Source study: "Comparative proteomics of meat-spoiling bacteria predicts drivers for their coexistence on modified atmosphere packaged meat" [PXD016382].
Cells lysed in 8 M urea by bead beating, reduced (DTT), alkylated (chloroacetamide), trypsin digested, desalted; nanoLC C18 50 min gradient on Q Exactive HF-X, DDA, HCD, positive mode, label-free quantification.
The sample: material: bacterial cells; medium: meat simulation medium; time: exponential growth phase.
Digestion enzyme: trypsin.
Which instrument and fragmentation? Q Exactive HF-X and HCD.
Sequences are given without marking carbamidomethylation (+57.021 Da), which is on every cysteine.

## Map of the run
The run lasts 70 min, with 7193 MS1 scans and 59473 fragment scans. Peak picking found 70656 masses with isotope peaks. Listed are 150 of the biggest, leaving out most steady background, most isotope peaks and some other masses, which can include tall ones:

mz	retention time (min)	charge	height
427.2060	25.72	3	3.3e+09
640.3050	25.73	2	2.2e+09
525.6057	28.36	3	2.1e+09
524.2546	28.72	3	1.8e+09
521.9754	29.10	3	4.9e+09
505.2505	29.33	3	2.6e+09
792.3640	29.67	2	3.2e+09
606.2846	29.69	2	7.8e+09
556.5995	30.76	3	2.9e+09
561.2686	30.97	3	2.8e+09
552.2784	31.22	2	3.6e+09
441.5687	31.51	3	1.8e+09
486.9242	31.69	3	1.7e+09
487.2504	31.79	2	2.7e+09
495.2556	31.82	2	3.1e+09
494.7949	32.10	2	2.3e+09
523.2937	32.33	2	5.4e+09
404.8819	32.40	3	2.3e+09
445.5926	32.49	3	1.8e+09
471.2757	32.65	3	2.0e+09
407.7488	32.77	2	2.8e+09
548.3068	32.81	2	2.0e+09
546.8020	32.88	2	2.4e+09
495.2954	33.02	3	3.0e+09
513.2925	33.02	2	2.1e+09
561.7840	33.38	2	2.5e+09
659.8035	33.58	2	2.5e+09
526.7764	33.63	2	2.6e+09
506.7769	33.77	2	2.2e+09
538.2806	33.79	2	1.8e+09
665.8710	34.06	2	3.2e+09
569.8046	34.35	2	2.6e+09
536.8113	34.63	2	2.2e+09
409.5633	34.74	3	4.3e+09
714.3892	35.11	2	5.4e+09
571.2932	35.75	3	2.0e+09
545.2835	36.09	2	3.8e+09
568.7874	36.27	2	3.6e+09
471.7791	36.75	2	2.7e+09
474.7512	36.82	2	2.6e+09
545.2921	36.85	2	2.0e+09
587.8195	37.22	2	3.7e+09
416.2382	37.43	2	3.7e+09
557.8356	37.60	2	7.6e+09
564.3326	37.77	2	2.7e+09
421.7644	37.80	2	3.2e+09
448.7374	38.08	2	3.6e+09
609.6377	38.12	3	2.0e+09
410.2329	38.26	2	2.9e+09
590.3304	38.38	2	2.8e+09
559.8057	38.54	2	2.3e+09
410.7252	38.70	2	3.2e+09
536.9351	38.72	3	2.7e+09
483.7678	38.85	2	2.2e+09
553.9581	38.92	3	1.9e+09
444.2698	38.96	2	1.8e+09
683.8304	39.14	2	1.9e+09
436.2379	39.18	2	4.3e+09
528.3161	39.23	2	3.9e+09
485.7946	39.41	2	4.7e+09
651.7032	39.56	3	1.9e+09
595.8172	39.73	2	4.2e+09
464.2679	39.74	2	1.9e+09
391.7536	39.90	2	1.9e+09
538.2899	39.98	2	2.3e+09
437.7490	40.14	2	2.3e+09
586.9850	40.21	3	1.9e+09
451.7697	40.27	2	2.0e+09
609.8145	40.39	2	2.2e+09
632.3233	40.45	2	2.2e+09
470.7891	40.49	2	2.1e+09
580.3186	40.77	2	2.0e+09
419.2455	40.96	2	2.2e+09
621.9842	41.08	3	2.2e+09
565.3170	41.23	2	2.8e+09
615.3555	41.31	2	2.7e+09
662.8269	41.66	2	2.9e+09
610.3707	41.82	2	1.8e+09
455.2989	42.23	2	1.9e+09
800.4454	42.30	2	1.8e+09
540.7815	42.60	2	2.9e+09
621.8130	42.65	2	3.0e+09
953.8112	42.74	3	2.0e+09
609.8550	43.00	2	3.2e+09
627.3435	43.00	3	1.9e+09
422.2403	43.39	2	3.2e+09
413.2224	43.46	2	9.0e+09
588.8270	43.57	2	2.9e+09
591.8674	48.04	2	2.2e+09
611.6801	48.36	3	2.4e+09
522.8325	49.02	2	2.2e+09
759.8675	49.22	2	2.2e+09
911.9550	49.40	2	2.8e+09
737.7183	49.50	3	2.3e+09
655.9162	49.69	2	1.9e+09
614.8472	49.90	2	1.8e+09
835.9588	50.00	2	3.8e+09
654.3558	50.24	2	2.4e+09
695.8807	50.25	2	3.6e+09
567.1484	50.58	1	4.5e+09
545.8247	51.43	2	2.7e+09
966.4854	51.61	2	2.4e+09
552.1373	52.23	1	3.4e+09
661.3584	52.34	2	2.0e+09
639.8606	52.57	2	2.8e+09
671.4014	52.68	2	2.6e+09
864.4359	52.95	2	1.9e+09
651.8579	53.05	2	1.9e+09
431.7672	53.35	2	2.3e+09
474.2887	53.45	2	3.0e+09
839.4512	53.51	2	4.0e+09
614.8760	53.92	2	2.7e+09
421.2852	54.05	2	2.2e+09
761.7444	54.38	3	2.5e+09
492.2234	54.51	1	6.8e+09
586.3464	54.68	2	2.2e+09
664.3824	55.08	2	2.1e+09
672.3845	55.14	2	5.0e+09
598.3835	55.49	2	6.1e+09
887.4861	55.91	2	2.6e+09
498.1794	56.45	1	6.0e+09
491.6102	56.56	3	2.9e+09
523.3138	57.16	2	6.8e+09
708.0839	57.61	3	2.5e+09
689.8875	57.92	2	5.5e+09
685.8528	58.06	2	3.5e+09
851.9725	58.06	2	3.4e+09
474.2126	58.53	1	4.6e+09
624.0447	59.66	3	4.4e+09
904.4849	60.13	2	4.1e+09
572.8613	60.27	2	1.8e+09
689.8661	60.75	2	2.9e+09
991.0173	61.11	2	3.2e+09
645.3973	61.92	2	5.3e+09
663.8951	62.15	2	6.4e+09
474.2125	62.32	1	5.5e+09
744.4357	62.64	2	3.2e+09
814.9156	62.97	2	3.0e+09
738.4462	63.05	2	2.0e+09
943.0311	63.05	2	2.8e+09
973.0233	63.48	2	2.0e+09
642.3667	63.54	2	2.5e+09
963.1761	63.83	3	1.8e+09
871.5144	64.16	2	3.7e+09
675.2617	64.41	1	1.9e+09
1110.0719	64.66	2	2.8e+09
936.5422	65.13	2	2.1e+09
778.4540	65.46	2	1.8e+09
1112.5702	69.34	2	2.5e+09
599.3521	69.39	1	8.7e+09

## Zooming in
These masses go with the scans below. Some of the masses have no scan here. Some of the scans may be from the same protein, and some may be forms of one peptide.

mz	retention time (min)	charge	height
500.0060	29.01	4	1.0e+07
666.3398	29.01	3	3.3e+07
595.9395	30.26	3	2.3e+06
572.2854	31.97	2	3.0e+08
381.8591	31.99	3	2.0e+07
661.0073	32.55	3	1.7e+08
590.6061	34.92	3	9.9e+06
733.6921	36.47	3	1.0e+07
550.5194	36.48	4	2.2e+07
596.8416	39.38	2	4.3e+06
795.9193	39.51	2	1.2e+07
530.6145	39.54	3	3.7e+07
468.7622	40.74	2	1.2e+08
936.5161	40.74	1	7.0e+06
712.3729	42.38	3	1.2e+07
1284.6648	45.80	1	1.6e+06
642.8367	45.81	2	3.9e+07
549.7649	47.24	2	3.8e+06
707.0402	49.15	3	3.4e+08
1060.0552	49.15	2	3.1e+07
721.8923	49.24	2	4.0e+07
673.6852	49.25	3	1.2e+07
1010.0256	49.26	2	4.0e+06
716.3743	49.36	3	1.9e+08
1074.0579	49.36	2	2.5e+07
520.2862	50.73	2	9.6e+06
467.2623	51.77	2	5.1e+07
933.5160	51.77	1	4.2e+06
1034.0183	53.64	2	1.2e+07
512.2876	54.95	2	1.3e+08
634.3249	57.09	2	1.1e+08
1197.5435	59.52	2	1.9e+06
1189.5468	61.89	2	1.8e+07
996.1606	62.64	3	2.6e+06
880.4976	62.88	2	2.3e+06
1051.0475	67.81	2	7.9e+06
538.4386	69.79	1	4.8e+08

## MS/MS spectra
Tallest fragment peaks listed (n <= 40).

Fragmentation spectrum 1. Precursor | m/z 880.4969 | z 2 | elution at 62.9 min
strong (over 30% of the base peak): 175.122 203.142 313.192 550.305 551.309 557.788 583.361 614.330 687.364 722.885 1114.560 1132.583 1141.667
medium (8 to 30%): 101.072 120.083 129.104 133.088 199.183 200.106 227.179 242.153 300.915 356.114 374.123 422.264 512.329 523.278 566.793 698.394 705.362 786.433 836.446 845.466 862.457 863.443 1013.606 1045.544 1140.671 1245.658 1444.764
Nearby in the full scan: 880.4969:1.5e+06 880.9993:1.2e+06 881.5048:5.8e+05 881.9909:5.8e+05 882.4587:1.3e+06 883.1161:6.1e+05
Labelled peaks: 203.142 is y2; 512.329 is b5; 583.361 is b6; 698.394 is b7; 845.466 is b8; 1045.544 is b10; 523.278 is b10^2+; 1132.583 is b11; 566.793 is b11^2+; 1245.658 is b12; 687.364 is b13^2+; 1444.764 is b14; 722.885 is b14^2+; 786.433 is y15-H2O^2+; 1114.560 is b11-H2O; 557.788 is b11-H2O^2+; 614.330 is b12-H2O^2+; 199.183 is int(II-CO); 200.106 is int(QA); 227.179 is int(II); 242.153 is int(IQ); 313.192 is int(IQA); 101.072 is immonium Q; 120.083 is immonium F
Peptide candidates:
- VANKVADFEASIQAIIA - almost certain
Source protein: Phosphoglucomutase (CKN69_00480, A0A7Z8D3Z5)

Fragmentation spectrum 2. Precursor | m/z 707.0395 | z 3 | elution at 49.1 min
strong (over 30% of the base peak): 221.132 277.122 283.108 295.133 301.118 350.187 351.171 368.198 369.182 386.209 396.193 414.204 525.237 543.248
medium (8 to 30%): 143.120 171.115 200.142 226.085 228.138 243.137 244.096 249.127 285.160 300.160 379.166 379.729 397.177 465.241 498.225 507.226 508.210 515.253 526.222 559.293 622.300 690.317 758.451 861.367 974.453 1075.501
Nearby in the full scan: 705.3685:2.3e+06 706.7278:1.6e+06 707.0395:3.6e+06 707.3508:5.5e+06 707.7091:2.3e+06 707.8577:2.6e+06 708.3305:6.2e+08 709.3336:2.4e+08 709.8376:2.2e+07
Labelled peaks: 758.451 is y7; 379.729 is y7^2+; 559.293 is y10^2+; 249.127 is b2; 221.132 is a2
Peptide candidates:
- TFQDGKVEPIDMPTSNVLK - about even
Source protein: Phosphoglucomutase (CKN69_00480, A0A7Z8D3Z5), if the peptide is right

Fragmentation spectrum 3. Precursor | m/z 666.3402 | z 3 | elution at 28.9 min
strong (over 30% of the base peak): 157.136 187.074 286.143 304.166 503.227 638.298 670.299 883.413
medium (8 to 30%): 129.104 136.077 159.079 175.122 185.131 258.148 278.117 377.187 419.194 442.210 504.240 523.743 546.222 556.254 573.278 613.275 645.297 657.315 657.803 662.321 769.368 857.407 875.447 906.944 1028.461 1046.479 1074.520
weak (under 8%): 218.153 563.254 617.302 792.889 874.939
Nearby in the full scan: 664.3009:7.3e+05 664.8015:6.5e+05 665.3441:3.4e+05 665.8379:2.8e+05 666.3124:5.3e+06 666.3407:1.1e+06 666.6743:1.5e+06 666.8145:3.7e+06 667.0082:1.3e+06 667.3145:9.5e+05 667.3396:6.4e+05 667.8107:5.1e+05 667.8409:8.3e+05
Labelled peaks: 218.153 is y2; 792.889 is y14^2+; 857.407 is y15^2+; 906.944 is y16^2+; 185.131 is b2; 129.104 is y1-H2O; 874.939 is y16-CH4SO^2+; 157.136 is a2; 875.447 is y16-CH4SO^2+ iso1
Peptide candidates:
- ALVEAHHSQTSM[+15.9949]LTQEAK - highly likely
Source protein: PTS lactose/cellobiose transporter subunit IIA (CKN69_01830, A0A4R9CKQ2)

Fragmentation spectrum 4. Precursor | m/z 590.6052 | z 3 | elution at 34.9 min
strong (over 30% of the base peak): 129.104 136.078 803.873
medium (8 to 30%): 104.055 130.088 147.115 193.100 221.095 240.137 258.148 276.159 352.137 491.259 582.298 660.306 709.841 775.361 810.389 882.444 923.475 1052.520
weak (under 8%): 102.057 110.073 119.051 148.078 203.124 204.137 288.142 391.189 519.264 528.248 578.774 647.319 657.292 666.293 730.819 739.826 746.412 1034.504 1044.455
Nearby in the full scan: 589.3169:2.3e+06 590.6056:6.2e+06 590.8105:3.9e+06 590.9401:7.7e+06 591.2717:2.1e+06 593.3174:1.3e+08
Labelled peaks: 147.115 is y1; 276.159 is y2; 391.189 is y3; 528.248 is y4; 657.292 is y5; 578.774 is y9^2+; 660.306 is y10^2+; 709.841 is y11^2+; 775.361 is y12^2+; 803.873 is y13^2+; 221.095 is b2; 352.137 is b3; 129.104 is y1-H2O; 130.088 is y1-NH3; 258.148 is y2-H2O; 193.100 is a2; 288.142 is int(GMV); 491.259 is int(VYID); 102.057 is immonium E; 104.055 is immonium M; 110.073 is immonium H; 136.078 is immonium Y
Peptide candidates:
- YGMVYIDRDEHDEK - almost certain
Source protein: Glycoside hydrolase family 1 protein (CKN69_05800, A0A2R8A347)
Probable co-eluting peptide: KELYQGWEK/2 at m/z 590.81, with 519.264 is y4; 647.319 is y5; 810.389 is y6; 923.475 is y7; 1034.504 is b8; 1052.520 is y8

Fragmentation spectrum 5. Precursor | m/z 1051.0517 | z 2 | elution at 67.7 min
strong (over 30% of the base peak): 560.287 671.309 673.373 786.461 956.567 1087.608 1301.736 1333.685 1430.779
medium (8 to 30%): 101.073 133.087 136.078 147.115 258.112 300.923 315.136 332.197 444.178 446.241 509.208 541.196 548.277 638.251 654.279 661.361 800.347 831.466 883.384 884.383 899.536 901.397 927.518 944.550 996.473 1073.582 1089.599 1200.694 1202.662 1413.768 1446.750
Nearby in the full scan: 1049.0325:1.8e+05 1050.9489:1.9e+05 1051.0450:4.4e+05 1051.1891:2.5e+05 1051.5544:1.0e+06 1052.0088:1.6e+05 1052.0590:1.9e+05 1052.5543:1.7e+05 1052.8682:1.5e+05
Labelled peaks: 147.115 is y1; 332.197 is y3; 446.241 is y5; 560.287 is y6; 673.373 is y7; 786.461 is y8; 899.536 is y9; 956.567 is y10; 1087.608 is y11; 1200.694 is y12; 1301.736 is y13; 1430.779 is y14; 315.136 is b3; 444.178 is b4; 671.309 is b6; 800.347 is b7; 901.397 is b8; 1413.768 is y14-NH3; 541.196 is b5-NH3; 654.279 is b6-NH3; 883.384 is b8-H2O; 884.383 is b8-NH3; 996.473 is b9-H2O; 258.112 is int(QE); 101.073 is immonium Q
Peptide candidates:
- ADQENLETIMGLIINGGNAK - almost certain
Source protein: PTS lactose/cellobiose transporter subunit IIA (CKN69_01830, A0A4R9CKQ2)

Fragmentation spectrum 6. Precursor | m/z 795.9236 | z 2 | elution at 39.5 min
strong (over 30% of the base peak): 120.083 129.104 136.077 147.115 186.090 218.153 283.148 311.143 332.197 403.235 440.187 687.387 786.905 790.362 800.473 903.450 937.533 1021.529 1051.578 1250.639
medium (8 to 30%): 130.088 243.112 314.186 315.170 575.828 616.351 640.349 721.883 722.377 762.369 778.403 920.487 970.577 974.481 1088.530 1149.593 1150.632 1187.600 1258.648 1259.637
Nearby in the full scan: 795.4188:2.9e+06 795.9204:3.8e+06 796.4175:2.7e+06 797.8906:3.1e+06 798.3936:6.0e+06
Labelled peaks: 147.115 is y1; 218.153 is y2; 332.197 is y3; 403.235 is y4; 616.351 is y6; 687.387 is y7; 800.473 is y8; 937.533 is y9; 1051.578 is y10; 575.828 is y11^2+; 640.349 is y12^2+; 721.883 is y13^2+; 311.143 is b2; 440.187 is b3; 790.362 is b6; 903.450 is b7; 974.481 is b8; 1088.530 is b9; 1187.600 is b10; 1258.648 is b11; 129.104 is y1-H2O; 130.088 is y1-NH3; 314.186 is y3-H2O; 315.170 is y3-NH3; 283.148 is a2; 762.369 is a6; 786.905 is precursor-NH3^2+; 186.090 is int(AN); 120.083 is immonium F; 136.077 is immonium Y
Peptide candidates:
- FYEVNHIANVANAK with an M+1 precursor - almost certain
Source protein: Glycoside hydrolase family 1 protein (CKN69_05800, A0A2R8A347)

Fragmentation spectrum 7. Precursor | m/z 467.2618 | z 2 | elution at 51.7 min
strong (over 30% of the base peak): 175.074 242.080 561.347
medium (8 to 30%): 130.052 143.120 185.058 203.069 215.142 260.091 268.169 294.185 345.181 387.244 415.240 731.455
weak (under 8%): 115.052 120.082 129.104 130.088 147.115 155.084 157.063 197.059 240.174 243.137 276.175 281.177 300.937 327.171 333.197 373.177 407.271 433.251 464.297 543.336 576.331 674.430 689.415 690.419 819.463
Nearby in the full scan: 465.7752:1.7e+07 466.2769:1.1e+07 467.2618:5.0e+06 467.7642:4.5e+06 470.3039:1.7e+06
Labelled peaks: 147.115 is y1; 294.185 is y2; 407.271 is y3; 464.297 is y4; 561.347 is y5; 281.177 is y5^2+; 674.430 is y6; 731.455 is y7; 203.069 is b2; 260.091 is b3; 373.177 is b4; 129.104 is y1-H2O; 130.088 is y1-NH3; 276.175 is y2-H2O; 185.058 is b2-H2O; 242.080 is b3-H2O; 175.074 is a2; 345.181 is a4; 155.084 is int(PG); 268.169 is int(GIP); 415.240 is int(PGLF); 120.082 is immonium F
Peptide candidates:
- DSGIPGLFK - almost certain
Source protein: Glycoside hydrolase family 1 protein (CKN69_05800, A0A2R8A347)

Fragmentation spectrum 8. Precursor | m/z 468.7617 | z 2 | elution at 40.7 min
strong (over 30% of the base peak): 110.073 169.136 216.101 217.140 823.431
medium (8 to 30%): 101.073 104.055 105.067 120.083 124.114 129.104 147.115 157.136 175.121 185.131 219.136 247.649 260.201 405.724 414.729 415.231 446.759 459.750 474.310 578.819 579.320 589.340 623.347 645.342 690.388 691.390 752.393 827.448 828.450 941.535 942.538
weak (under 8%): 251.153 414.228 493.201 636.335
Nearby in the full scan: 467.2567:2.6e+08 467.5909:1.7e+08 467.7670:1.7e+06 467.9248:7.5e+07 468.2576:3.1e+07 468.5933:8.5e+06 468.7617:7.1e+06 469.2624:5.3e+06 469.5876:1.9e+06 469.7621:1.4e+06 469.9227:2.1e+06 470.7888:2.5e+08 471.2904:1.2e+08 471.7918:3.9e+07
Labelled peaks: 147.115 is y1; 260.201 is y2; 623.347 is y5; 752.393 is y6; 823.431 is y7; 185.131 is b2; 129.104 is y1-H2O; 157.136 is a2; 493.201 is int(ESFE); 120.083 is immonium F
Peptide candidates:
- IAESFEIK - almost certain
Source protein: Phosphoglucomutase (CKN69_00480, A0A7Z8D3Z5)

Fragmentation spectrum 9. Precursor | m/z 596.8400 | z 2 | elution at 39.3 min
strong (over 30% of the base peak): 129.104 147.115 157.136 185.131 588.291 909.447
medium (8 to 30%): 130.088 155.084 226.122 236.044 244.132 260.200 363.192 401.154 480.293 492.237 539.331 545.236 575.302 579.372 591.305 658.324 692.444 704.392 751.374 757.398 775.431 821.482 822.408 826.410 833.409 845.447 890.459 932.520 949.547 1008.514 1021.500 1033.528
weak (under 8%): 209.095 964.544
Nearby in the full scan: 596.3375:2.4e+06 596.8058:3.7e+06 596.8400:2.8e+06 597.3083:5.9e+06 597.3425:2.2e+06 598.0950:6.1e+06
Labelled peaks: 147.115 is y1; 260.200 is y2; 480.293 is y4; 692.444 is y6; 821.482 is y7; 949.547 is y8; 539.331 is y9^2+; 244.132 is b2; 129.104 is y1-H2O; 130.088 is y1-NH3; 932.520 is y8-NH3; 226.122 is b2-H2O
Peptide candidates:
- DKQEIVGYLK - almost certain
Source protein: GNAT family N-acetyltransferase (MX635_12350, A0AAW8RE35)
Probable co-eluting peptide: ALVSATEM[+15.9949]LNK/2 at m/z 596.82, with 185.131 is b2; 751.374 is y6; 822.408 is y7; 909.447 is y8; 1008.514 is y9

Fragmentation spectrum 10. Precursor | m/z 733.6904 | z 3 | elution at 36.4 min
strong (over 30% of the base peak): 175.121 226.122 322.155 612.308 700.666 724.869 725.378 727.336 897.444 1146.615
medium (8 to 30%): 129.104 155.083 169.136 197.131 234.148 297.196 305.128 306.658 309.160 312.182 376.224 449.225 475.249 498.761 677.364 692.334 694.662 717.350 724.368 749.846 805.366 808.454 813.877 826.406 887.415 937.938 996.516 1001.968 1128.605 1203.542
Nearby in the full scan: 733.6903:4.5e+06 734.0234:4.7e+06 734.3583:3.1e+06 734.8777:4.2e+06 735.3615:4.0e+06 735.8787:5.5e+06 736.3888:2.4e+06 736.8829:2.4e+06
Labelled peaks: 175.121 is y1; 312.182 is y2; 475.249 is y3; 612.308 is y4; 306.658 is y4^2+; 727.336 is y5; 826.406 is y6; 897.444 is y7; 449.225 is y7^2+; 996.516 is y8; 498.761 is y8^2+; 692.334 is y12^2+; 749.846 is y13^2+; 813.877 is y14^2+; 887.415 is y15^2+; 937.938 is y16^2+; 1001.968 is y18^2+; 700.666 is y19^3+; 197.131 is b2; 1203.542 is b12; 805.366 is y14-NH3^2+; 169.136 is a2; 155.083 is int(PG); 226.122 is int(PGA)
Peptide candidates:
- VPGATFQDTNGDVAVDHYHR - almost certain
Source protein: Glycoside hydrolase family 1 protein (CKN69_05800, A0A2R8A347)

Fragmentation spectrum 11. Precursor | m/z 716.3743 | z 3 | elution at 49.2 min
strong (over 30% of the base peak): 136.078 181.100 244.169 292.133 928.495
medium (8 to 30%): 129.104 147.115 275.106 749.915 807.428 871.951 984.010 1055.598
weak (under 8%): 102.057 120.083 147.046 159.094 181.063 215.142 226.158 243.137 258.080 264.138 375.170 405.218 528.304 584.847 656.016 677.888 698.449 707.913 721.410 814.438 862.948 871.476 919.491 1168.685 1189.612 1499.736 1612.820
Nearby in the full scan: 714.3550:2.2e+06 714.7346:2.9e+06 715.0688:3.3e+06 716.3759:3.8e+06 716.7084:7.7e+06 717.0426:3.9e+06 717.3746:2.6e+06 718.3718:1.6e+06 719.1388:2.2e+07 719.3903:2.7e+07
Labelled peaks: 147.115 is y1; 244.169 is y2; 871.476 is y8; 1055.598 is y10; 528.304 is y10^2+; 1168.685 is y11; 584.847 is y11^2+; 677.888 is y12^2+; 721.410 is y13^2+; 749.915 is y14^2+; 807.428 is y15^2+; 871.951 is y16^2+; 928.495 is y17^2+; 292.133 is b2; 405.218 is b3; 129.104 is y1-H2O; 226.158 is y2-H2O; 862.948 is y16-H2O^2+; 919.491 is y17-H2O^2+; 984.010 is y18-NH3^2+; 275.106 is b2-NH3; 264.138 is a2; 215.142 is int(LE-CO); 243.137 is int(LE); 102.057 is immonium E; 136.078 is immonium Y; 159.094 is immonium W
Peptide candidates:
- YQLEDGSWIAIRPSGTEPK - almost certain
Source protein: Phosphoglucomutase (CKN69_00480, A0A7Z8D3Z5)

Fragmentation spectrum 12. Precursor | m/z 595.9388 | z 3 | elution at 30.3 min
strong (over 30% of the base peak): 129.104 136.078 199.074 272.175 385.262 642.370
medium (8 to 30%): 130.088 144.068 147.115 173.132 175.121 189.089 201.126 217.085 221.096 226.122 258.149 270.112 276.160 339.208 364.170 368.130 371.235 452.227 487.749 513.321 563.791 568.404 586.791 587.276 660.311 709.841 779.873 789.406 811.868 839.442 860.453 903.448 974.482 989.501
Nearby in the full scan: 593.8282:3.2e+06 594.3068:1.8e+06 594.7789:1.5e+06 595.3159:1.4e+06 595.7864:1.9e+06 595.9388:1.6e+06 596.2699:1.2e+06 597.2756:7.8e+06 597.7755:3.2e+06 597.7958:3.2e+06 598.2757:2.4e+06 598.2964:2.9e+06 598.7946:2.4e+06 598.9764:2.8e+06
Compared with scan 4, the neutral mass is about 16.00 Da heavier. Recurring here: that scan's b2, y1, y2, y10^2+ and y11^2+. Shifted by that mass, divided by the ion's charge: scan 4's b3 to 368.130, y13^2+ to 811.868.
Labelled peaks: 147.115 is y1; 276.160 is y2; 660.311 is y10^2+; 709.841 is y11^2+; 811.868 is y13^2+; 221.096 is b2; 368.130 is b3; 129.104 is y1-H2O; 130.088 is y1-NH3; 258.149 is y2-H2O; 779.873 is y13-CH4SO^2+; 136.078 is immonium Y
Peptide candidates:
- YGM[+15.9949]VYIDRDEHDEK - highly likely
Source protein: Glycoside hydrolase family 1 protein (CKN69_05800, A0A2R8A347)
Probable co-eluting peptide: DTANM[+15.9949]EQLPR/2 at m/z 595.79, with 175.121 is y1; 217.085 is b2; 272.175 is y2; 385.262 is y3; 513.321 is y4; 642.370 is y5; 789.406 is y6; 903.448 is y7; 974.482 is y8

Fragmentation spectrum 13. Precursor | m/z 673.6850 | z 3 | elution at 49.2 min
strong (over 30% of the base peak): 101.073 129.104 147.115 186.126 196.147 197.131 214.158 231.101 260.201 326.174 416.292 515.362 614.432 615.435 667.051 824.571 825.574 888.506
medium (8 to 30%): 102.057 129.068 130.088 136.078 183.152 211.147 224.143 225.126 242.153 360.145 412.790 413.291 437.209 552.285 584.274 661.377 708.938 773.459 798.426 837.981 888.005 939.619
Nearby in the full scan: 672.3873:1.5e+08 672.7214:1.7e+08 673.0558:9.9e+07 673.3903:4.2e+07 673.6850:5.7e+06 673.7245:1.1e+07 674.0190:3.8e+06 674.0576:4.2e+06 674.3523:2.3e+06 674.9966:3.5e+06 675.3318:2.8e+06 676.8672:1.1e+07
Labelled peaks: 147.115 is y1; 552.285 is y5; 326.174 is y6^2+; 798.426 is y7; 130.088 is y1-NH3; 136.078 is immonium Y
Peptide candidates:
- HWVTLNEQNVFVGQGYK - highly likely
Source protein: Glycoside hydrolase family 1 protein (CKN69_05800, A0A2R8A347)

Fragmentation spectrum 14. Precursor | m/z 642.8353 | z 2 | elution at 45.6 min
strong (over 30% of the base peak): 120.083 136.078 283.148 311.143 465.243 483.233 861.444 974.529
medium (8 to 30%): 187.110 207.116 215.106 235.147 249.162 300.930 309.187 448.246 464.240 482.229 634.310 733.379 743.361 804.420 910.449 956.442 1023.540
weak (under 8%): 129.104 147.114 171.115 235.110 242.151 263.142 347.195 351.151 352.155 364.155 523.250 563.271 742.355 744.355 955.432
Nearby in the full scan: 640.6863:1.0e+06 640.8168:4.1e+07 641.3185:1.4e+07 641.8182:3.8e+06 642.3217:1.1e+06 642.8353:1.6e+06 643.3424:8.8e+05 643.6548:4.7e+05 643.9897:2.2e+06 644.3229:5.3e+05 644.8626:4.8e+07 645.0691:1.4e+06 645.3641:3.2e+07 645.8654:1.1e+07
Labelled peaks: 147.114 is y1; 347.195 is y3; 448.246 is y4; 563.271 is y5; 634.310 is y6; 733.379 is y7; 804.420 is y8; 861.444 is y9; 974.529 is y10; 311.143 is b2; 129.104 is y1-H2O; 283.148 is a2; 171.115 is int(IG); 242.151 is int(IGA); 120.083 is immonium F; 136.078 is immonium Y
Peptide candidates:
- FYIGAVADTAEK - almost certain
Source protein: Phosphoglucomutase (CKN69_00480, A0A7Z8D3Z5)

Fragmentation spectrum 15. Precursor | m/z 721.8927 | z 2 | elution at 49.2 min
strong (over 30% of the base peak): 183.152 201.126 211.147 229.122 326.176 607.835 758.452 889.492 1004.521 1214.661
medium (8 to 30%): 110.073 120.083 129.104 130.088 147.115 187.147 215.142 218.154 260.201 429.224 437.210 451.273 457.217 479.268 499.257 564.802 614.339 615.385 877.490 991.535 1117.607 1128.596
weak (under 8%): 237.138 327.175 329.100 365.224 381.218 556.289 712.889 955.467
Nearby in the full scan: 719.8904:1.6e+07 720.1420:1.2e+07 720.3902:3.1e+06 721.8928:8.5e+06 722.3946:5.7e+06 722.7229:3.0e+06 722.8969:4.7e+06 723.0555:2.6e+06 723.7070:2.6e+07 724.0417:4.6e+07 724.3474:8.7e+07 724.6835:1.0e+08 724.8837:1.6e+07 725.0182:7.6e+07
Labelled peaks: 147.115 is y1; 260.201 is y2; 758.452 is y7; 889.492 is y8; 1004.521 is y9; 1117.607 is y10; 1214.661 is y11; 607.835 is y11^2+; 229.122 is b2; 326.176 is b3; 129.104 is y1-H2O; 130.088 is y1-NH3; 201.126 is a2; 712.889 is precursor-H2O^2+; 183.152 is int(PI-CO); 211.147 is int(PI); 457.217 is int(PIDM); 499.257 is int(PTSNV)
Peptide candidates:
- VEPIDMPTSNVLK - almost certain
Source protein: Phosphoglucomutase (CKN69_00480, A0A7Z8D3Z5)

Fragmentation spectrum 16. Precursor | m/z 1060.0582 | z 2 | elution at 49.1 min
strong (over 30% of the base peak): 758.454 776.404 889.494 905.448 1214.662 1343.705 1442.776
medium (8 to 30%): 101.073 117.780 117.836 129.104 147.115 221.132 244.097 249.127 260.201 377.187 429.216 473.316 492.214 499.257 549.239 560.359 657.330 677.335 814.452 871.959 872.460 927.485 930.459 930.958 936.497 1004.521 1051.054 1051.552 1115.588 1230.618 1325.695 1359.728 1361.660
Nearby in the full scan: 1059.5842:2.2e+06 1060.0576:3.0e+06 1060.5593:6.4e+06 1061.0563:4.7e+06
Against scan 15, this peptide measures about 676.33 Da heavier. Shared peaks include scan 15's y1, y2, y7, y8, y9 and y11. Moved by the same mass: scan 15's b2 to 905.448 (b8 here).
Labelled peaks: 147.115 is y1; 260.201 is y2; 473.316 is y4; 758.454 is y7; 889.494 is y8; 1004.521 is y9; 1214.662 is y11; 1343.705 is y12; 1442.776 is y13; 814.452 is y15^2+; 871.959 is y16^2+; 249.127 is b2; 377.187 is b3; 492.214 is b4; 549.239 is b5; 677.335 is b6; 776.404 is b7; 905.448 is b8; 1115.588 is b10; 1230.618 is b11; 1361.660 is b12; 930.459 is b17^2+; 129.104 is y1-H2O; 872.460 is y8-NH3; 1325.695 is y12-H2O; 927.485 is y17-NH3^2+; 221.132 is a2; 1051.054 is precursor-H2O^2+; 244.097 is int(QD); 429.216 is int(QDGK); 499.257 is int(PTSNV); 101.073 is immonium Q; 930.958 is b17^2+ iso1; 1051.552 is precursor-H2O^2+ iso1
Peptide candidates:
- TFQDGKVEPIDMPTSNVLK - almost certain
Source protein: Phosphoglucomutase (CKN69_00480, A0A7Z8D3Z5)

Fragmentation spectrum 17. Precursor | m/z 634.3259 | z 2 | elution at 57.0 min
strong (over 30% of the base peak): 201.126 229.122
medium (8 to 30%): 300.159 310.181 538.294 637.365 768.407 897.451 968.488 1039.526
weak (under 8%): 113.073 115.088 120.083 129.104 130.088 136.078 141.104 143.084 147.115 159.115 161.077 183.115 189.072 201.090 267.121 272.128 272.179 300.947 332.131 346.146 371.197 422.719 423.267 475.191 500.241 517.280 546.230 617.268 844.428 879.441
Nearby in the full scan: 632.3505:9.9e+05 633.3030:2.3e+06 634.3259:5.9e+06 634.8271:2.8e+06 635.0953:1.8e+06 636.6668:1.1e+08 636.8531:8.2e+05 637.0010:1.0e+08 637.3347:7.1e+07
Labelled peaks: 147.115 is y1; 310.181 is y2; 423.267 is y3; 538.294 is y4; 637.365 is y5; 768.407 is y6; 897.451 is y7; 968.488 is y8; 1039.526 is y9; 229.122 is b2; 300.159 is b3; 371.197 is b4; 500.241 is b5; 129.104 is y1-H2O; 130.088 is y1-NH3; 879.441 is y7-H2O; 201.126 is a2; 115.088 is int(AA-CO); 143.084 is int(AA); 201.090 is int(AE); 272.128 is int(AAE); 332.131 is int(AEM); 346.146 is int(MVD); 475.191 is int(EMVD); 136.078 is immonium Y
Peptide candidates:
- DLAAEMVDLYK - almost certain
Source protein: PTS lactose/cellobiose transporter subunit IIA (CKN69_01830, A0A4R9CKQ2)

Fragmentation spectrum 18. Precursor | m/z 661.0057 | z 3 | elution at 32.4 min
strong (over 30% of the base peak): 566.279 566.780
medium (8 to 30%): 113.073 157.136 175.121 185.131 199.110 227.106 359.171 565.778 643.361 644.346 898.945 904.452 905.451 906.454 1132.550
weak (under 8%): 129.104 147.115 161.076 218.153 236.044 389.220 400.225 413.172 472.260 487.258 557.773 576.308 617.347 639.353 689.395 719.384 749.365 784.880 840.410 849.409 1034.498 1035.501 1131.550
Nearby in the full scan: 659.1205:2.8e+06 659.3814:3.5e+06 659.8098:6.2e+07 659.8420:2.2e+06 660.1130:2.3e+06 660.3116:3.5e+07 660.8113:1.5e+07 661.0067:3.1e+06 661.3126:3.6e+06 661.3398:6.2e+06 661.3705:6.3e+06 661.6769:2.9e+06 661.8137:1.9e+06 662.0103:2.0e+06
Relative to scan 3, the neutral mass is about 16.00 Da lighter. Shared peaks include scan 3's b2 and y2. Shifted by that mass, divided by the ion's charge: that scan's y14^2+ to 784.880, y15^2+ to 849.409, y16^2+ to 898.945.
Labelled peaks: 147.115 is y1; 218.153 is y2; 576.308 is y5; 689.395 is y6; 749.365 is y13^2+; 784.880 is y14^2+; 849.409 is y15^2+; 898.945 is y16^2+; 185.131 is b2; 487.258 is b9^2+; 129.104 is y1-H2O; 840.410 is y15-H2O^2+; 157.136 is a2
Peptide candidates:
- ALVEAHHSQTSMLTQEAK - highly likely
Source protein: PTS lactose/cellobiose transporter subunit IIA (CKN69_01830, A0A4R9CKQ2)

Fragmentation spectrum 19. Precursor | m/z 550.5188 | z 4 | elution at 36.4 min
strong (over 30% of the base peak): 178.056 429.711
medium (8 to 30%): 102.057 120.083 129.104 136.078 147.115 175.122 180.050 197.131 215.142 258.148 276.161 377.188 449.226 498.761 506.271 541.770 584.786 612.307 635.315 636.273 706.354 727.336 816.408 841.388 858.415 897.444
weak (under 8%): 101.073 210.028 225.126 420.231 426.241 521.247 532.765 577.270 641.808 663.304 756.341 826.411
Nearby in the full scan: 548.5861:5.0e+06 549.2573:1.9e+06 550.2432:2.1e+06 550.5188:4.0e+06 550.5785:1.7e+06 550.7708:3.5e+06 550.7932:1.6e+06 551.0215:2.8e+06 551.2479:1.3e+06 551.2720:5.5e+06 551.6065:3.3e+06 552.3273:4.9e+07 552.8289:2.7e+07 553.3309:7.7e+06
The same neutral mass as scan 10, in a different charge state and at about the same time. The peaks in common include that scan's b2, y1, y4, y5, y6, y7, y7^2+ and y8^2+.
Labelled peaks: 175.122 is y1; 612.307 is y4; 727.336 is y5; 826.411 is y6; 897.444 is y7; 449.226 is y7^2+; 498.761 is y8^2+; 584.786 is y10^2+; 641.808 is y11^2+; 197.131 is b2; 426.241 is b5; 377.188 is int(TFQ); 101.073 is immonium Q; 120.083 is immonium F; 136.078 is immonium Y
Peptide candidates:
- VPGATFQDTNGDVAVDHYHR - almost certain
Source protein: Glycoside hydrolase family 1 protein (CKN69_05800, A0A2R8A347)

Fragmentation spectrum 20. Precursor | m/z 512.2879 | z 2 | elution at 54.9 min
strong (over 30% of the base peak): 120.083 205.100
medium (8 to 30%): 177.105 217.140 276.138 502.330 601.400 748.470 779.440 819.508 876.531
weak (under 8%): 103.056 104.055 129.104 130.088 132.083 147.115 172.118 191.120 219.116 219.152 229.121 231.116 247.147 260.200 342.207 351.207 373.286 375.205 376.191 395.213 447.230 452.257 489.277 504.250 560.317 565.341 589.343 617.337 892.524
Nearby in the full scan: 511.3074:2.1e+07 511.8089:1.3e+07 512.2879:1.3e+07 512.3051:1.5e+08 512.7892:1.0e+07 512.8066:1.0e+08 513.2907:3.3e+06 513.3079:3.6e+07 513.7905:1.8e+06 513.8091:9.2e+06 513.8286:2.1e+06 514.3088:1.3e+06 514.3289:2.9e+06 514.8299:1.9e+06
Labelled peaks: 147.115 is y1; 351.207 is y3; 452.257 is y4; 565.341 is y5; 779.440 is y7; 892.524 is y8; 129.104 is y1-H2O; 130.088 is y1-NH3; 217.140 is a2; 177.105 is int(GF-CO); 205.100 is int(GF); 229.121 is int(ID); 104.055 is immonium M; 120.083 is immonium F
Peptide candidates:
- MIDVLTGFK - almost certain
Source protein: Phosphoglucomutase (CKN69_00480, A0A7Z8D3Z5)

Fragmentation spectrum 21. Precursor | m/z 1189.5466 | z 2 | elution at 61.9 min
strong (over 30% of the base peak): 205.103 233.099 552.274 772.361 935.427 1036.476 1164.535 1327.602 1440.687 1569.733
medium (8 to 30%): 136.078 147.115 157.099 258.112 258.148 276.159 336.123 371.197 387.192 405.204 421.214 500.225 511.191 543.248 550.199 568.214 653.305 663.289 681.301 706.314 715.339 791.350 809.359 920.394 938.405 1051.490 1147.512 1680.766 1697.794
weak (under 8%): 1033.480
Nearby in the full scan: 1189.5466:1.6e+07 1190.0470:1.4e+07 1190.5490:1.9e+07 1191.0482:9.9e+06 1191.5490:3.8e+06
Labelled peaks: 147.115 is y1; 276.159 is y2; 405.204 is y3; 552.274 is y4; 715.339 is y5; 772.361 is y6; 935.427 is y7; 1036.476 is y8; 1164.535 is y9; 1327.602 is y10; 1440.687 is y11; 1569.733 is y12; 1697.794 is y13; 233.099 is b2; 511.191 is b4; 568.214 is b5; 681.301 is b6; 809.359 is b7; 938.405 is b8; 1051.490 is b9; 258.148 is y2-H2O; 387.192 is y3-H2O; 1147.512 is y9-NH3; 1680.766 is y13-NH3; 550.199 is b5-H2O; 663.289 is b6-H2O; 791.350 is b7-H2O; 920.394 is b8-H2O; 1033.480 is b9-H2O; 205.103 is a2; 653.305 is a6; 258.112 is int(QE); 336.123 is int(YDG); 371.197 is int(LQE); 136.078 is immonium Y
Peptide candidates:
- TMYDGLQEIYQTYGYFEEK - almost certain
Source protein: Phosphoglucomutase (CKN69_00480, A0A7Z8D3Z5)

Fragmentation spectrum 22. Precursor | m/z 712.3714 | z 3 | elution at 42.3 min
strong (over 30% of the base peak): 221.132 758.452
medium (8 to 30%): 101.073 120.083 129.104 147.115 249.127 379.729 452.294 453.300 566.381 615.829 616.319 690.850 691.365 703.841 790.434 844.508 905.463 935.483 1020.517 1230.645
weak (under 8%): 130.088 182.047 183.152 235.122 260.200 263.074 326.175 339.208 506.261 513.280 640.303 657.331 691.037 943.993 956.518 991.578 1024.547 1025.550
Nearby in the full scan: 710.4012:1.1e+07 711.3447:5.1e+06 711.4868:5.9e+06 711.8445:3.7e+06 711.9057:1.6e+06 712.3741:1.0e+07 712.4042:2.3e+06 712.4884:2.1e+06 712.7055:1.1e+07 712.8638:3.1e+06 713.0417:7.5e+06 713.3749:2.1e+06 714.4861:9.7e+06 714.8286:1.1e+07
Compared with scan 16, this peptide measures about 15.99 Da heavier. The peaks in common include that scan's b2, y1, y2 and y7. Moved by the same mass: that scan's y9 to 1020.517.
Labelled peaks: 147.115 is y1; 260.200 is y2; 758.452 is y7; 379.729 is y7^2+; 1020.517 is y9; 615.829 is y11^2+; 943.993 is y17^2+; 249.127 is b2; 129.104 is y1-H2O; 130.088 is y1-NH3; 956.518 is y9-CH4SO; 935.483 is y17-NH3^2+; 221.132 is a2; 691.037 is precursor-CH4SO^3+; 263.074 is int(DM[+15.9949]); 326.175 is int(VEP); 101.073 is immonium Q; 120.083 is immonium F; 691.365 is precursor-CH4SO^3+ iso1
Peptide candidates:
- TFQDGKVEPIDM[+15.9949]PTSNVLK - highly likely
Source protein: Phosphoglucomutase (CKN69_00480, A0A7Z8D3Z5)

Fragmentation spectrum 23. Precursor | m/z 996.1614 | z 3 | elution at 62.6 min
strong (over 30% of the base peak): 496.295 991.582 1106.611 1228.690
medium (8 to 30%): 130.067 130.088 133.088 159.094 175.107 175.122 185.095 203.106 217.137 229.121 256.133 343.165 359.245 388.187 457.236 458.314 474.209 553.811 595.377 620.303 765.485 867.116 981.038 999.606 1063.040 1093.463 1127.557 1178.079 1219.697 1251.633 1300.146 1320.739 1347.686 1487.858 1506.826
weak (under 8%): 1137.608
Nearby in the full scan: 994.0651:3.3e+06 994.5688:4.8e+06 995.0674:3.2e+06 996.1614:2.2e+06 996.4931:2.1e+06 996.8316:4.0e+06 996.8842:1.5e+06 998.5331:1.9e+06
Labelled peaks: 175.122 is y1; 359.245 is y3; 458.314 is y4; 595.377 is y5; 765.485 is y7; 991.582 is y9; 496.295 is y9^2+; 1106.611 is y10; 553.811 is y10^2+; 1219.697 is y11; 1320.739 is y12; 1506.826 is y13; 1063.040 is y18^2+; 1127.557 is y19^2+; 1178.079 is y20^2+; 1300.146 is y22^2+; 203.106 is b2; 388.187 is b4; 185.095 is b2-H2O; 256.133 is b3-H2O; 229.121 is int(ID); 159.094 is immonium W
Peptide candidates:
- TTANPFTETTDWDWTIDPEGLHVALR - almost certain
Source protein: Glycoside hydrolase family 1 protein (CKN69_05800, A0A2R8A347)

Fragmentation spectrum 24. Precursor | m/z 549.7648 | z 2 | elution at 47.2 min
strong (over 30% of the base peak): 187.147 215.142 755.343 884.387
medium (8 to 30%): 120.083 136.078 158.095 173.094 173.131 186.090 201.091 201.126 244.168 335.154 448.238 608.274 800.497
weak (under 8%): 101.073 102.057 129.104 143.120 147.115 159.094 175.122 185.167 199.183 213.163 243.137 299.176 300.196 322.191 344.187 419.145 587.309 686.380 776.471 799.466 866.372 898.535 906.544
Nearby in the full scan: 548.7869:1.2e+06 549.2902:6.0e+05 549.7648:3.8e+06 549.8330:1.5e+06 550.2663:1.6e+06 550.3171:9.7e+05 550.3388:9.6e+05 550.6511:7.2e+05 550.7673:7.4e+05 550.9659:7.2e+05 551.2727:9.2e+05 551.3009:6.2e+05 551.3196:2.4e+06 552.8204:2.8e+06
Labelled peaks: 175.122 is y1; 335.154 is y2; 448.238 is y3; 608.274 is y4; 755.343 is y5; 884.387 is y6; 215.142 is b2; 344.187 is b3; 158.095 is y1-NH3; 866.372 is y6-H2O; 187.147 is a2; 243.137 is int(LE); 102.057 is immonium E; 120.083 is immonium F
Peptide candidates:
- TLEFCICR - almost certain
Source protein: GNAT family N-acetyltransferase (MX635_12350, A0AAW8RE35)

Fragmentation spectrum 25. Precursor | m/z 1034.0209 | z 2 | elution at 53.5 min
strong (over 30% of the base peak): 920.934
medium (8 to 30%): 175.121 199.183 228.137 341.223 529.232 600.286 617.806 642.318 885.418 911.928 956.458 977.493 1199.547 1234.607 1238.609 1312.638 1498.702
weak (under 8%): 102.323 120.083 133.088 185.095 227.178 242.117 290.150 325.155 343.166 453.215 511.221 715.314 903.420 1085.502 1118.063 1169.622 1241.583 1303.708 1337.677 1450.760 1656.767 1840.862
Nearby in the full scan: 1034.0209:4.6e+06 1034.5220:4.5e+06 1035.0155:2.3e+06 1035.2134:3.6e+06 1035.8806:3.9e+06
Labelled peaks: 175.121 is y1; 290.150 is y2; 453.215 is y3; 600.286 is y4; 715.314 is y5; 885.418 is y7; 956.458 is y8; 1085.502 is y9; 1199.547 is y10; 1312.638 is y11; 1498.702 is y13; 1656.767 is y15; 1840.862 is y17; 920.934 is y17^2+; 227.178 is b2; 911.928 is y17-H2O^2+; 199.183 is a2; 185.095 is int(PS); 228.137 is int(IN); 242.117 is int(PSG); 343.166 is int(PSGT); 529.232 is int(PSGTGE); 120.083 is immonium F
Peptide candidates:
- ILPSGTGEINEAGLDFYDR - almost certain
Source protein: Glycoside hydrolase family 1 protein (CKN69_05800, A0A2R8A347)

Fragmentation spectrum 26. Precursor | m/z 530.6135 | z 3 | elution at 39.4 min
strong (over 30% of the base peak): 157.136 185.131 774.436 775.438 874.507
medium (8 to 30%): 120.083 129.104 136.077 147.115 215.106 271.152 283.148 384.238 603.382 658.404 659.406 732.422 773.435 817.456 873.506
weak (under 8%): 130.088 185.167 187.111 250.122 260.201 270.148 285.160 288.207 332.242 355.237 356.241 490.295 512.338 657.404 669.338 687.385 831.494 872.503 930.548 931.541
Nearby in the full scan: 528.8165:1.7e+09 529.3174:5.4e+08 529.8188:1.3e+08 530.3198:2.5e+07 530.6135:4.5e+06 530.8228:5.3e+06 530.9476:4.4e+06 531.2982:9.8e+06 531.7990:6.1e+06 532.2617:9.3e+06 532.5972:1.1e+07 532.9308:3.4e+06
Labelled peaks: 147.115 is y1; 687.385 is y7; 130.088 is y1-NH3; 283.148 is a2; 120.083 is immonium F; 136.077 is immonium Y
Peptide candidates:
- FYEVNHIANVANAK - about even
Source protein: Glycoside hydrolase family 1 protein (CKN69_05800, A0A2R8A347), if the peptide is right

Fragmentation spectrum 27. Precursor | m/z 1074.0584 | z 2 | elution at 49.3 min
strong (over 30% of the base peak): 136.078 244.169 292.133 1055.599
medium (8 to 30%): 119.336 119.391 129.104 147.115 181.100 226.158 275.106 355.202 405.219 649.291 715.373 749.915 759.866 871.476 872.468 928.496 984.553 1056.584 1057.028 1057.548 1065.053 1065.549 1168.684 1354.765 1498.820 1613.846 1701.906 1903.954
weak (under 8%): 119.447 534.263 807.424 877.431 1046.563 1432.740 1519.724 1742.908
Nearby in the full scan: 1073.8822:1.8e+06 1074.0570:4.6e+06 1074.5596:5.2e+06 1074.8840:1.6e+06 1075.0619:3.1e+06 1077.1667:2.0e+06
Same neutral mass as scan 11, at another charge and at about the same time. Recurring here: scan 11's y1, y2, y8, y10, y11, y14^2+, y15^2+ and y17^2+.
Labelled peaks: 147.115 is y1; 244.169 is y2; 715.373 is y7; 871.476 is y8; 984.553 is y9; 1055.599 is y10; 1168.684 is y11; 1354.765 is y12; 1498.820 is y14; 749.915 is y14^2+; 1613.846 is y15; 807.424 is y15^2+; 1742.908 is y16; 928.496 is y17^2+; 292.133 is b2; 405.219 is b3; 534.263 is b4; 649.291 is b5; 1432.740 is b12; 1903.954 is b17; 129.104 is y1-H2O; 226.158 is y2-H2O; 355.202 is y3-H2O; 275.106 is b2-NH3; 1065.053 is precursor-H2O^2+; 1065.549 is precursor-NH3^2+; 136.078 is immonium Y
Peptide candidates:
- YQLEDGSWIAIRPSGTEPK - almost certain
Source protein: Phosphoglucomutase (CKN69_00480, A0A7Z8D3Z5)

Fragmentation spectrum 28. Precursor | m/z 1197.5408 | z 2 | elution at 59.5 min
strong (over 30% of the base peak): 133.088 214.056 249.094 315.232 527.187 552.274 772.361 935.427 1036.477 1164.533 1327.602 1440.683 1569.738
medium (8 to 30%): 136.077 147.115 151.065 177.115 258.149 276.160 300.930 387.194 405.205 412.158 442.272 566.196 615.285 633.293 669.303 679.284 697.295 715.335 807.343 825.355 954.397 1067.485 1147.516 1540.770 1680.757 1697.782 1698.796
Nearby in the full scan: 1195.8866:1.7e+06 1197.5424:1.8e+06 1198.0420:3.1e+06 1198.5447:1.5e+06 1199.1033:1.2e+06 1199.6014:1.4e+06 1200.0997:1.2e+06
Against scan 21, the neutral mass is about 15.99 Da heavier. Recurring here: that scan's y6, y7, y8, y9, y10, y11, y12 and y13. Shifted by that mass: that scan's b2 to 249.094, b4 to 527.187, b6 to 697.295, b7 to 825.355, b8 to 954.397.
Labelled peaks: 147.115 is y1; 276.160 is y2; 405.205 is y3; 552.274 is y4; 715.335 is y5; 772.361 is y6; 935.427 is y7; 1036.477 is y8; 1164.533 is y9; 1327.602 is y10; 1440.683 is y11; 1569.738 is y12; 1697.782 is y13; 249.094 is b2; 412.158 is b3; 527.187 is b4; 697.295 is b6; 825.355 is b7; 954.397 is b8; 1067.485 is b9; 258.149 is y2-H2O; 387.194 is y3-H2O; 1147.516 is y9-NH3; 1680.757 is y13-NH3; 566.196 is b5-H2O; 633.293 is b6-CH4SO; 679.284 is b6-H2O; 807.343 is b7-H2O; 669.303 is a6; 136.077 is immonium Y; 1698.796 is y13 iso1
Peptide candidates:
- TM[+15.9949]YDGLQEIYQTYGYFEEK - almost certain
Source protein: Phosphoglucomutase (CKN69_00480, A0A7Z8D3Z5)

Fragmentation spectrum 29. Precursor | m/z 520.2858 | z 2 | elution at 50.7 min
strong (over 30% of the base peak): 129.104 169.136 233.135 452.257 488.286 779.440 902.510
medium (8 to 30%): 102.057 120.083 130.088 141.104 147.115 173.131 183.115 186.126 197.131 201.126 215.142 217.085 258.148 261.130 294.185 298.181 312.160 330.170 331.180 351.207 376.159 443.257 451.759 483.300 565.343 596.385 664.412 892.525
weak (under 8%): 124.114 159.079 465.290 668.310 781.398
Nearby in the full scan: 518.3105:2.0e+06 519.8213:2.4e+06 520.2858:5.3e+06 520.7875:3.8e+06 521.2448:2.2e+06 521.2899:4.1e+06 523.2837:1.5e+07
Compared with scan 20, the neutral mass is about 16.00 Da heavier. Recurring here: scan 20's y1, y3, y4, y5, y7 and y8.
Labelled peaks: 147.115 is y1; 294.185 is y2; 351.207 is y3; 452.257 is y4; 565.343 is y5; 664.412 is y6; 779.440 is y7; 892.525 is y8; 261.130 is b2; 376.159 is b3; 129.104 is y1-H2O; 130.088 is y1-NH3; 197.131 is b2-CH4SO; 312.160 is b3-CH4SO; 233.135 is a2; 488.286 is precursor-CH4SO^2+; 159.079 is int(TG); 215.142 is int(LT); 120.083 is immonium F
Peptide candidates:
- M[+15.9949]IDVLTGFK - almost certain
Source protein: Phosphoglucomutase (CKN69_00480, A0A7Z8D3Z5)

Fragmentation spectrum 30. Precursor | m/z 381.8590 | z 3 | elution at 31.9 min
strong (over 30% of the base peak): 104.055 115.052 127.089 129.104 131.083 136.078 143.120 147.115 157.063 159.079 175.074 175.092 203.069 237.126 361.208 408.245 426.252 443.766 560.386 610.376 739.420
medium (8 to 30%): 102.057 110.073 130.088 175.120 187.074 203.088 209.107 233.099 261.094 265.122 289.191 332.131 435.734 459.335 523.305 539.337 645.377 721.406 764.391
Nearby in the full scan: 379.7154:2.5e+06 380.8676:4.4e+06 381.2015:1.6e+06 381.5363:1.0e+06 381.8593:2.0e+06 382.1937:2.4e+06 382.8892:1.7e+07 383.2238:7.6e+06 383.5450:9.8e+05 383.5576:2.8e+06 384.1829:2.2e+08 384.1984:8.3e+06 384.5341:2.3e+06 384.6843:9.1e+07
Labelled peaks: 147.115 is y1; 289.191 is y3; 426.252 is y4; 539.337 is y5; 610.376 is y6; 739.420 is y7; 435.734 is y8^2+; 203.069 is b2; 129.104 is y1-H2O; 130.088 is y1-NH3; 721.406 is y7-H2O; 361.208 is y7-H2O^2+; 175.074 is a2; 332.131 is int(AME); 102.057 is immonium E; 104.055 is immonium M; 110.073 is immonium H
Peptide candidates:
- SDAMEAIHAAK - almost certain
Source protein: PTS lactose/cellobiose transporter subunit IIA (CKN69_01830, A0A4R9CKQ2)

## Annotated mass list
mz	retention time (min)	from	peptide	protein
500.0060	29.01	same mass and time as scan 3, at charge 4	ALVEAHHSQTSM[+15.9949]LTQEAK	PTS lactose/cellobiose transporter subunit IIA (A0A4R9CKQ2)
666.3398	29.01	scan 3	ALVEAHHSQTSM[+15.9949]LTQEAK	PTS lactose/cellobiose transporter subunit IIA (A0A4R9CKQ2)
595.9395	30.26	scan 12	YGM[+15.9949]VYIDRDEHDEK	Glycoside hydrolase family 1 protein (A0A2R8A347)
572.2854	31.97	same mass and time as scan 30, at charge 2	SDAMEAIHAAK	PTS lactose/cellobiose transporter subunit IIA (A0A4R9CKQ2)
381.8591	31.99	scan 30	SDAMEAIHAAK	PTS lactose/cellobiose transporter subunit IIA (A0A4R9CKQ2)
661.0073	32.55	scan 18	ALVEAHHSQTSMLTQEAK	PTS lactose/cellobiose transporter subunit IIA (A0A4R9CKQ2)
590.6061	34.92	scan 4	YGMVYIDRDEHDEK	Glycoside hydrolase family 1 protein (A0A2R8A347)
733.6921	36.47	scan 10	VPGATFQDTNGDVAVDHYHR	Glycoside hydrolase family 1 protein (A0A2R8A347)
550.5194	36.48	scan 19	VPGATFQDTNGDVAVDHYHR	Glycoside hydrolase family 1 protein (A0A2R8A347)
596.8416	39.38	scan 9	DKQEIVGYLK	GNAT family N-acetyltransferase (A0AAW8RE35)
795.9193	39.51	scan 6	FYEVNHIANVANAK with an M+1 precursor	Glycoside hydrolase family 1 protein (A0A2R8A347)
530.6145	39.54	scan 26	FYEVNHIANVANAK (uncertain)	Glycoside hydrolase family 1 protein (A0A2R8A347), if the peptide is right
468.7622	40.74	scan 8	IAESFEIK	Phosphoglucomutase (A0A7Z8D3Z5)
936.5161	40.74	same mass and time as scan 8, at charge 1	IAESFEIK	Phosphoglucomutase (A0A7Z8D3Z5)
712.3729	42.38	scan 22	TFQDGKVEPIDM[+15.9949]PTSNVLK	Phosphoglucomutase (A0A7Z8D3Z5)
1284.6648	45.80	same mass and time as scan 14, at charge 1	FYIGAVADTAEK	Phosphoglucomutase (A0A7Z8D3Z5)
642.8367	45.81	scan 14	FYIGAVADTAEK	Phosphoglucomutase (A0A7Z8D3Z5)
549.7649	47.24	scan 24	TLEFCICR	GNAT family N-acetyltransferase (A0AAW8RE35)
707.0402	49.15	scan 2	TFQDGKVEPIDMPTSNVLK (uncertain)	Phosphoglucomutase (A0A7Z8D3Z5), if the peptide is right
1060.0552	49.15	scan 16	TFQDGKVEPIDMPTSNVLK	Phosphoglucomutase (A0A7Z8D3Z5)
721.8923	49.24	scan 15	VEPIDMPTSNVLK	Phosphoglucomutase (A0A7Z8D3Z5)
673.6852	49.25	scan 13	HWVTLNEQNVFVGQGYK	Glycoside hydrolase family 1 protein (A0A2R8A347)
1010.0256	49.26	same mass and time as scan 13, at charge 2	HWVTLNEQNVFVGQGYK	Glycoside hydrolase family 1 protein (A0A2R8A347)
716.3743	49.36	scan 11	YQLEDGSWIAIRPSGTEPK	Phosphoglucomutase (A0A7Z8D3Z5)
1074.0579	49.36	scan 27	YQLEDGSWIAIRPSGTEPK	Phosphoglucomutase (A0A7Z8D3Z5)
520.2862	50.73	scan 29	M[+15.9949]IDVLTGFK	Phosphoglucomutase (A0A7Z8D3Z5)
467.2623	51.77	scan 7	DSGIPGLFK	Glycoside hydrolase family 1 protein (A0A2R8A347)
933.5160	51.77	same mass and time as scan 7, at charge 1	DSGIPGLFK	Glycoside hydrolase family 1 protein (A0A2R8A347)
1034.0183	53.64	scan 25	ILPSGTGEINEAGLDFYDR	Glycoside hydrolase family 1 protein (A0A2R8A347)
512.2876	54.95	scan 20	MIDVLTGFK	Phosphoglucomutase (A0A7Z8D3Z5)
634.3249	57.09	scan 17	DLAAEMVDLYK	PTS lactose/cellobiose transporter subunit IIA (A0A4R9CKQ2)
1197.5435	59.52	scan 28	TM[+15.9949]YDGLQEIYQTYGYFEEK	Phosphoglucomutase (A0A7Z8D3Z5)
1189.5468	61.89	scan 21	TMYDGLQEIYQTYGYFEEK	Phosphoglucomutase (A0A7Z8D3Z5)
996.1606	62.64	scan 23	TTANPFTETTDWDWTIDPEGLHVALR	Glycoside hydrolase family 1 protein (A0A2R8A347)
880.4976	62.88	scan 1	VANKVADFEASIQAIIA	Phosphoglucomutase (A0A7Z8D3Z5)
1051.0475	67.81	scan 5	ADQENLETIMGLIINGGNAK	PTS lactose/cellobiose transporter subunit IIA (A0A4R9CKQ2)
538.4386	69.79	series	likely a PEG-type polymer or detergent, one of a series 44.026 Da apart in neutral mass	-

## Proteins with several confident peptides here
- Scans 1, 8, 11, 14, 15, 16, 20, 21, 22, 27, 28 and 29: 8 peptides of Phosphoglucomutase (CKN69_00480, A0A7Z8D3Z5). These scans cover residues 367-383, 441-459, 506-543 and 546-574 of its 574 residues. Scan 2 may belong here too.
- Scans 3, 5, 17, 18 and 30: 4 peptides of PTS lactose/cellobiose transporter subunit IIA (CKN69_01830, A0A4R9CKQ2). These scans cover residues 2-32, 49-66 and 91-101 of its 109 residues.
- Scans 4, 6, 7, 10, 12, 13, 19, 23 and 25: 7 peptides of Glycoside hydrolase family 1 protein (CKN69_05800, A0A2R8A347). These scans cover residues 44-63, 88-106, 164-180, 194-207, 332-366 and 443-456 of its 481 residues. Scan 26 may belong here too.
- Scans 9 and 24: 2 peptides of GNAT family N-acetyltransferase (MX635_12350, A0AAW8RE35). These scans cover residues 2-9 and 66-75 of its 176 residues.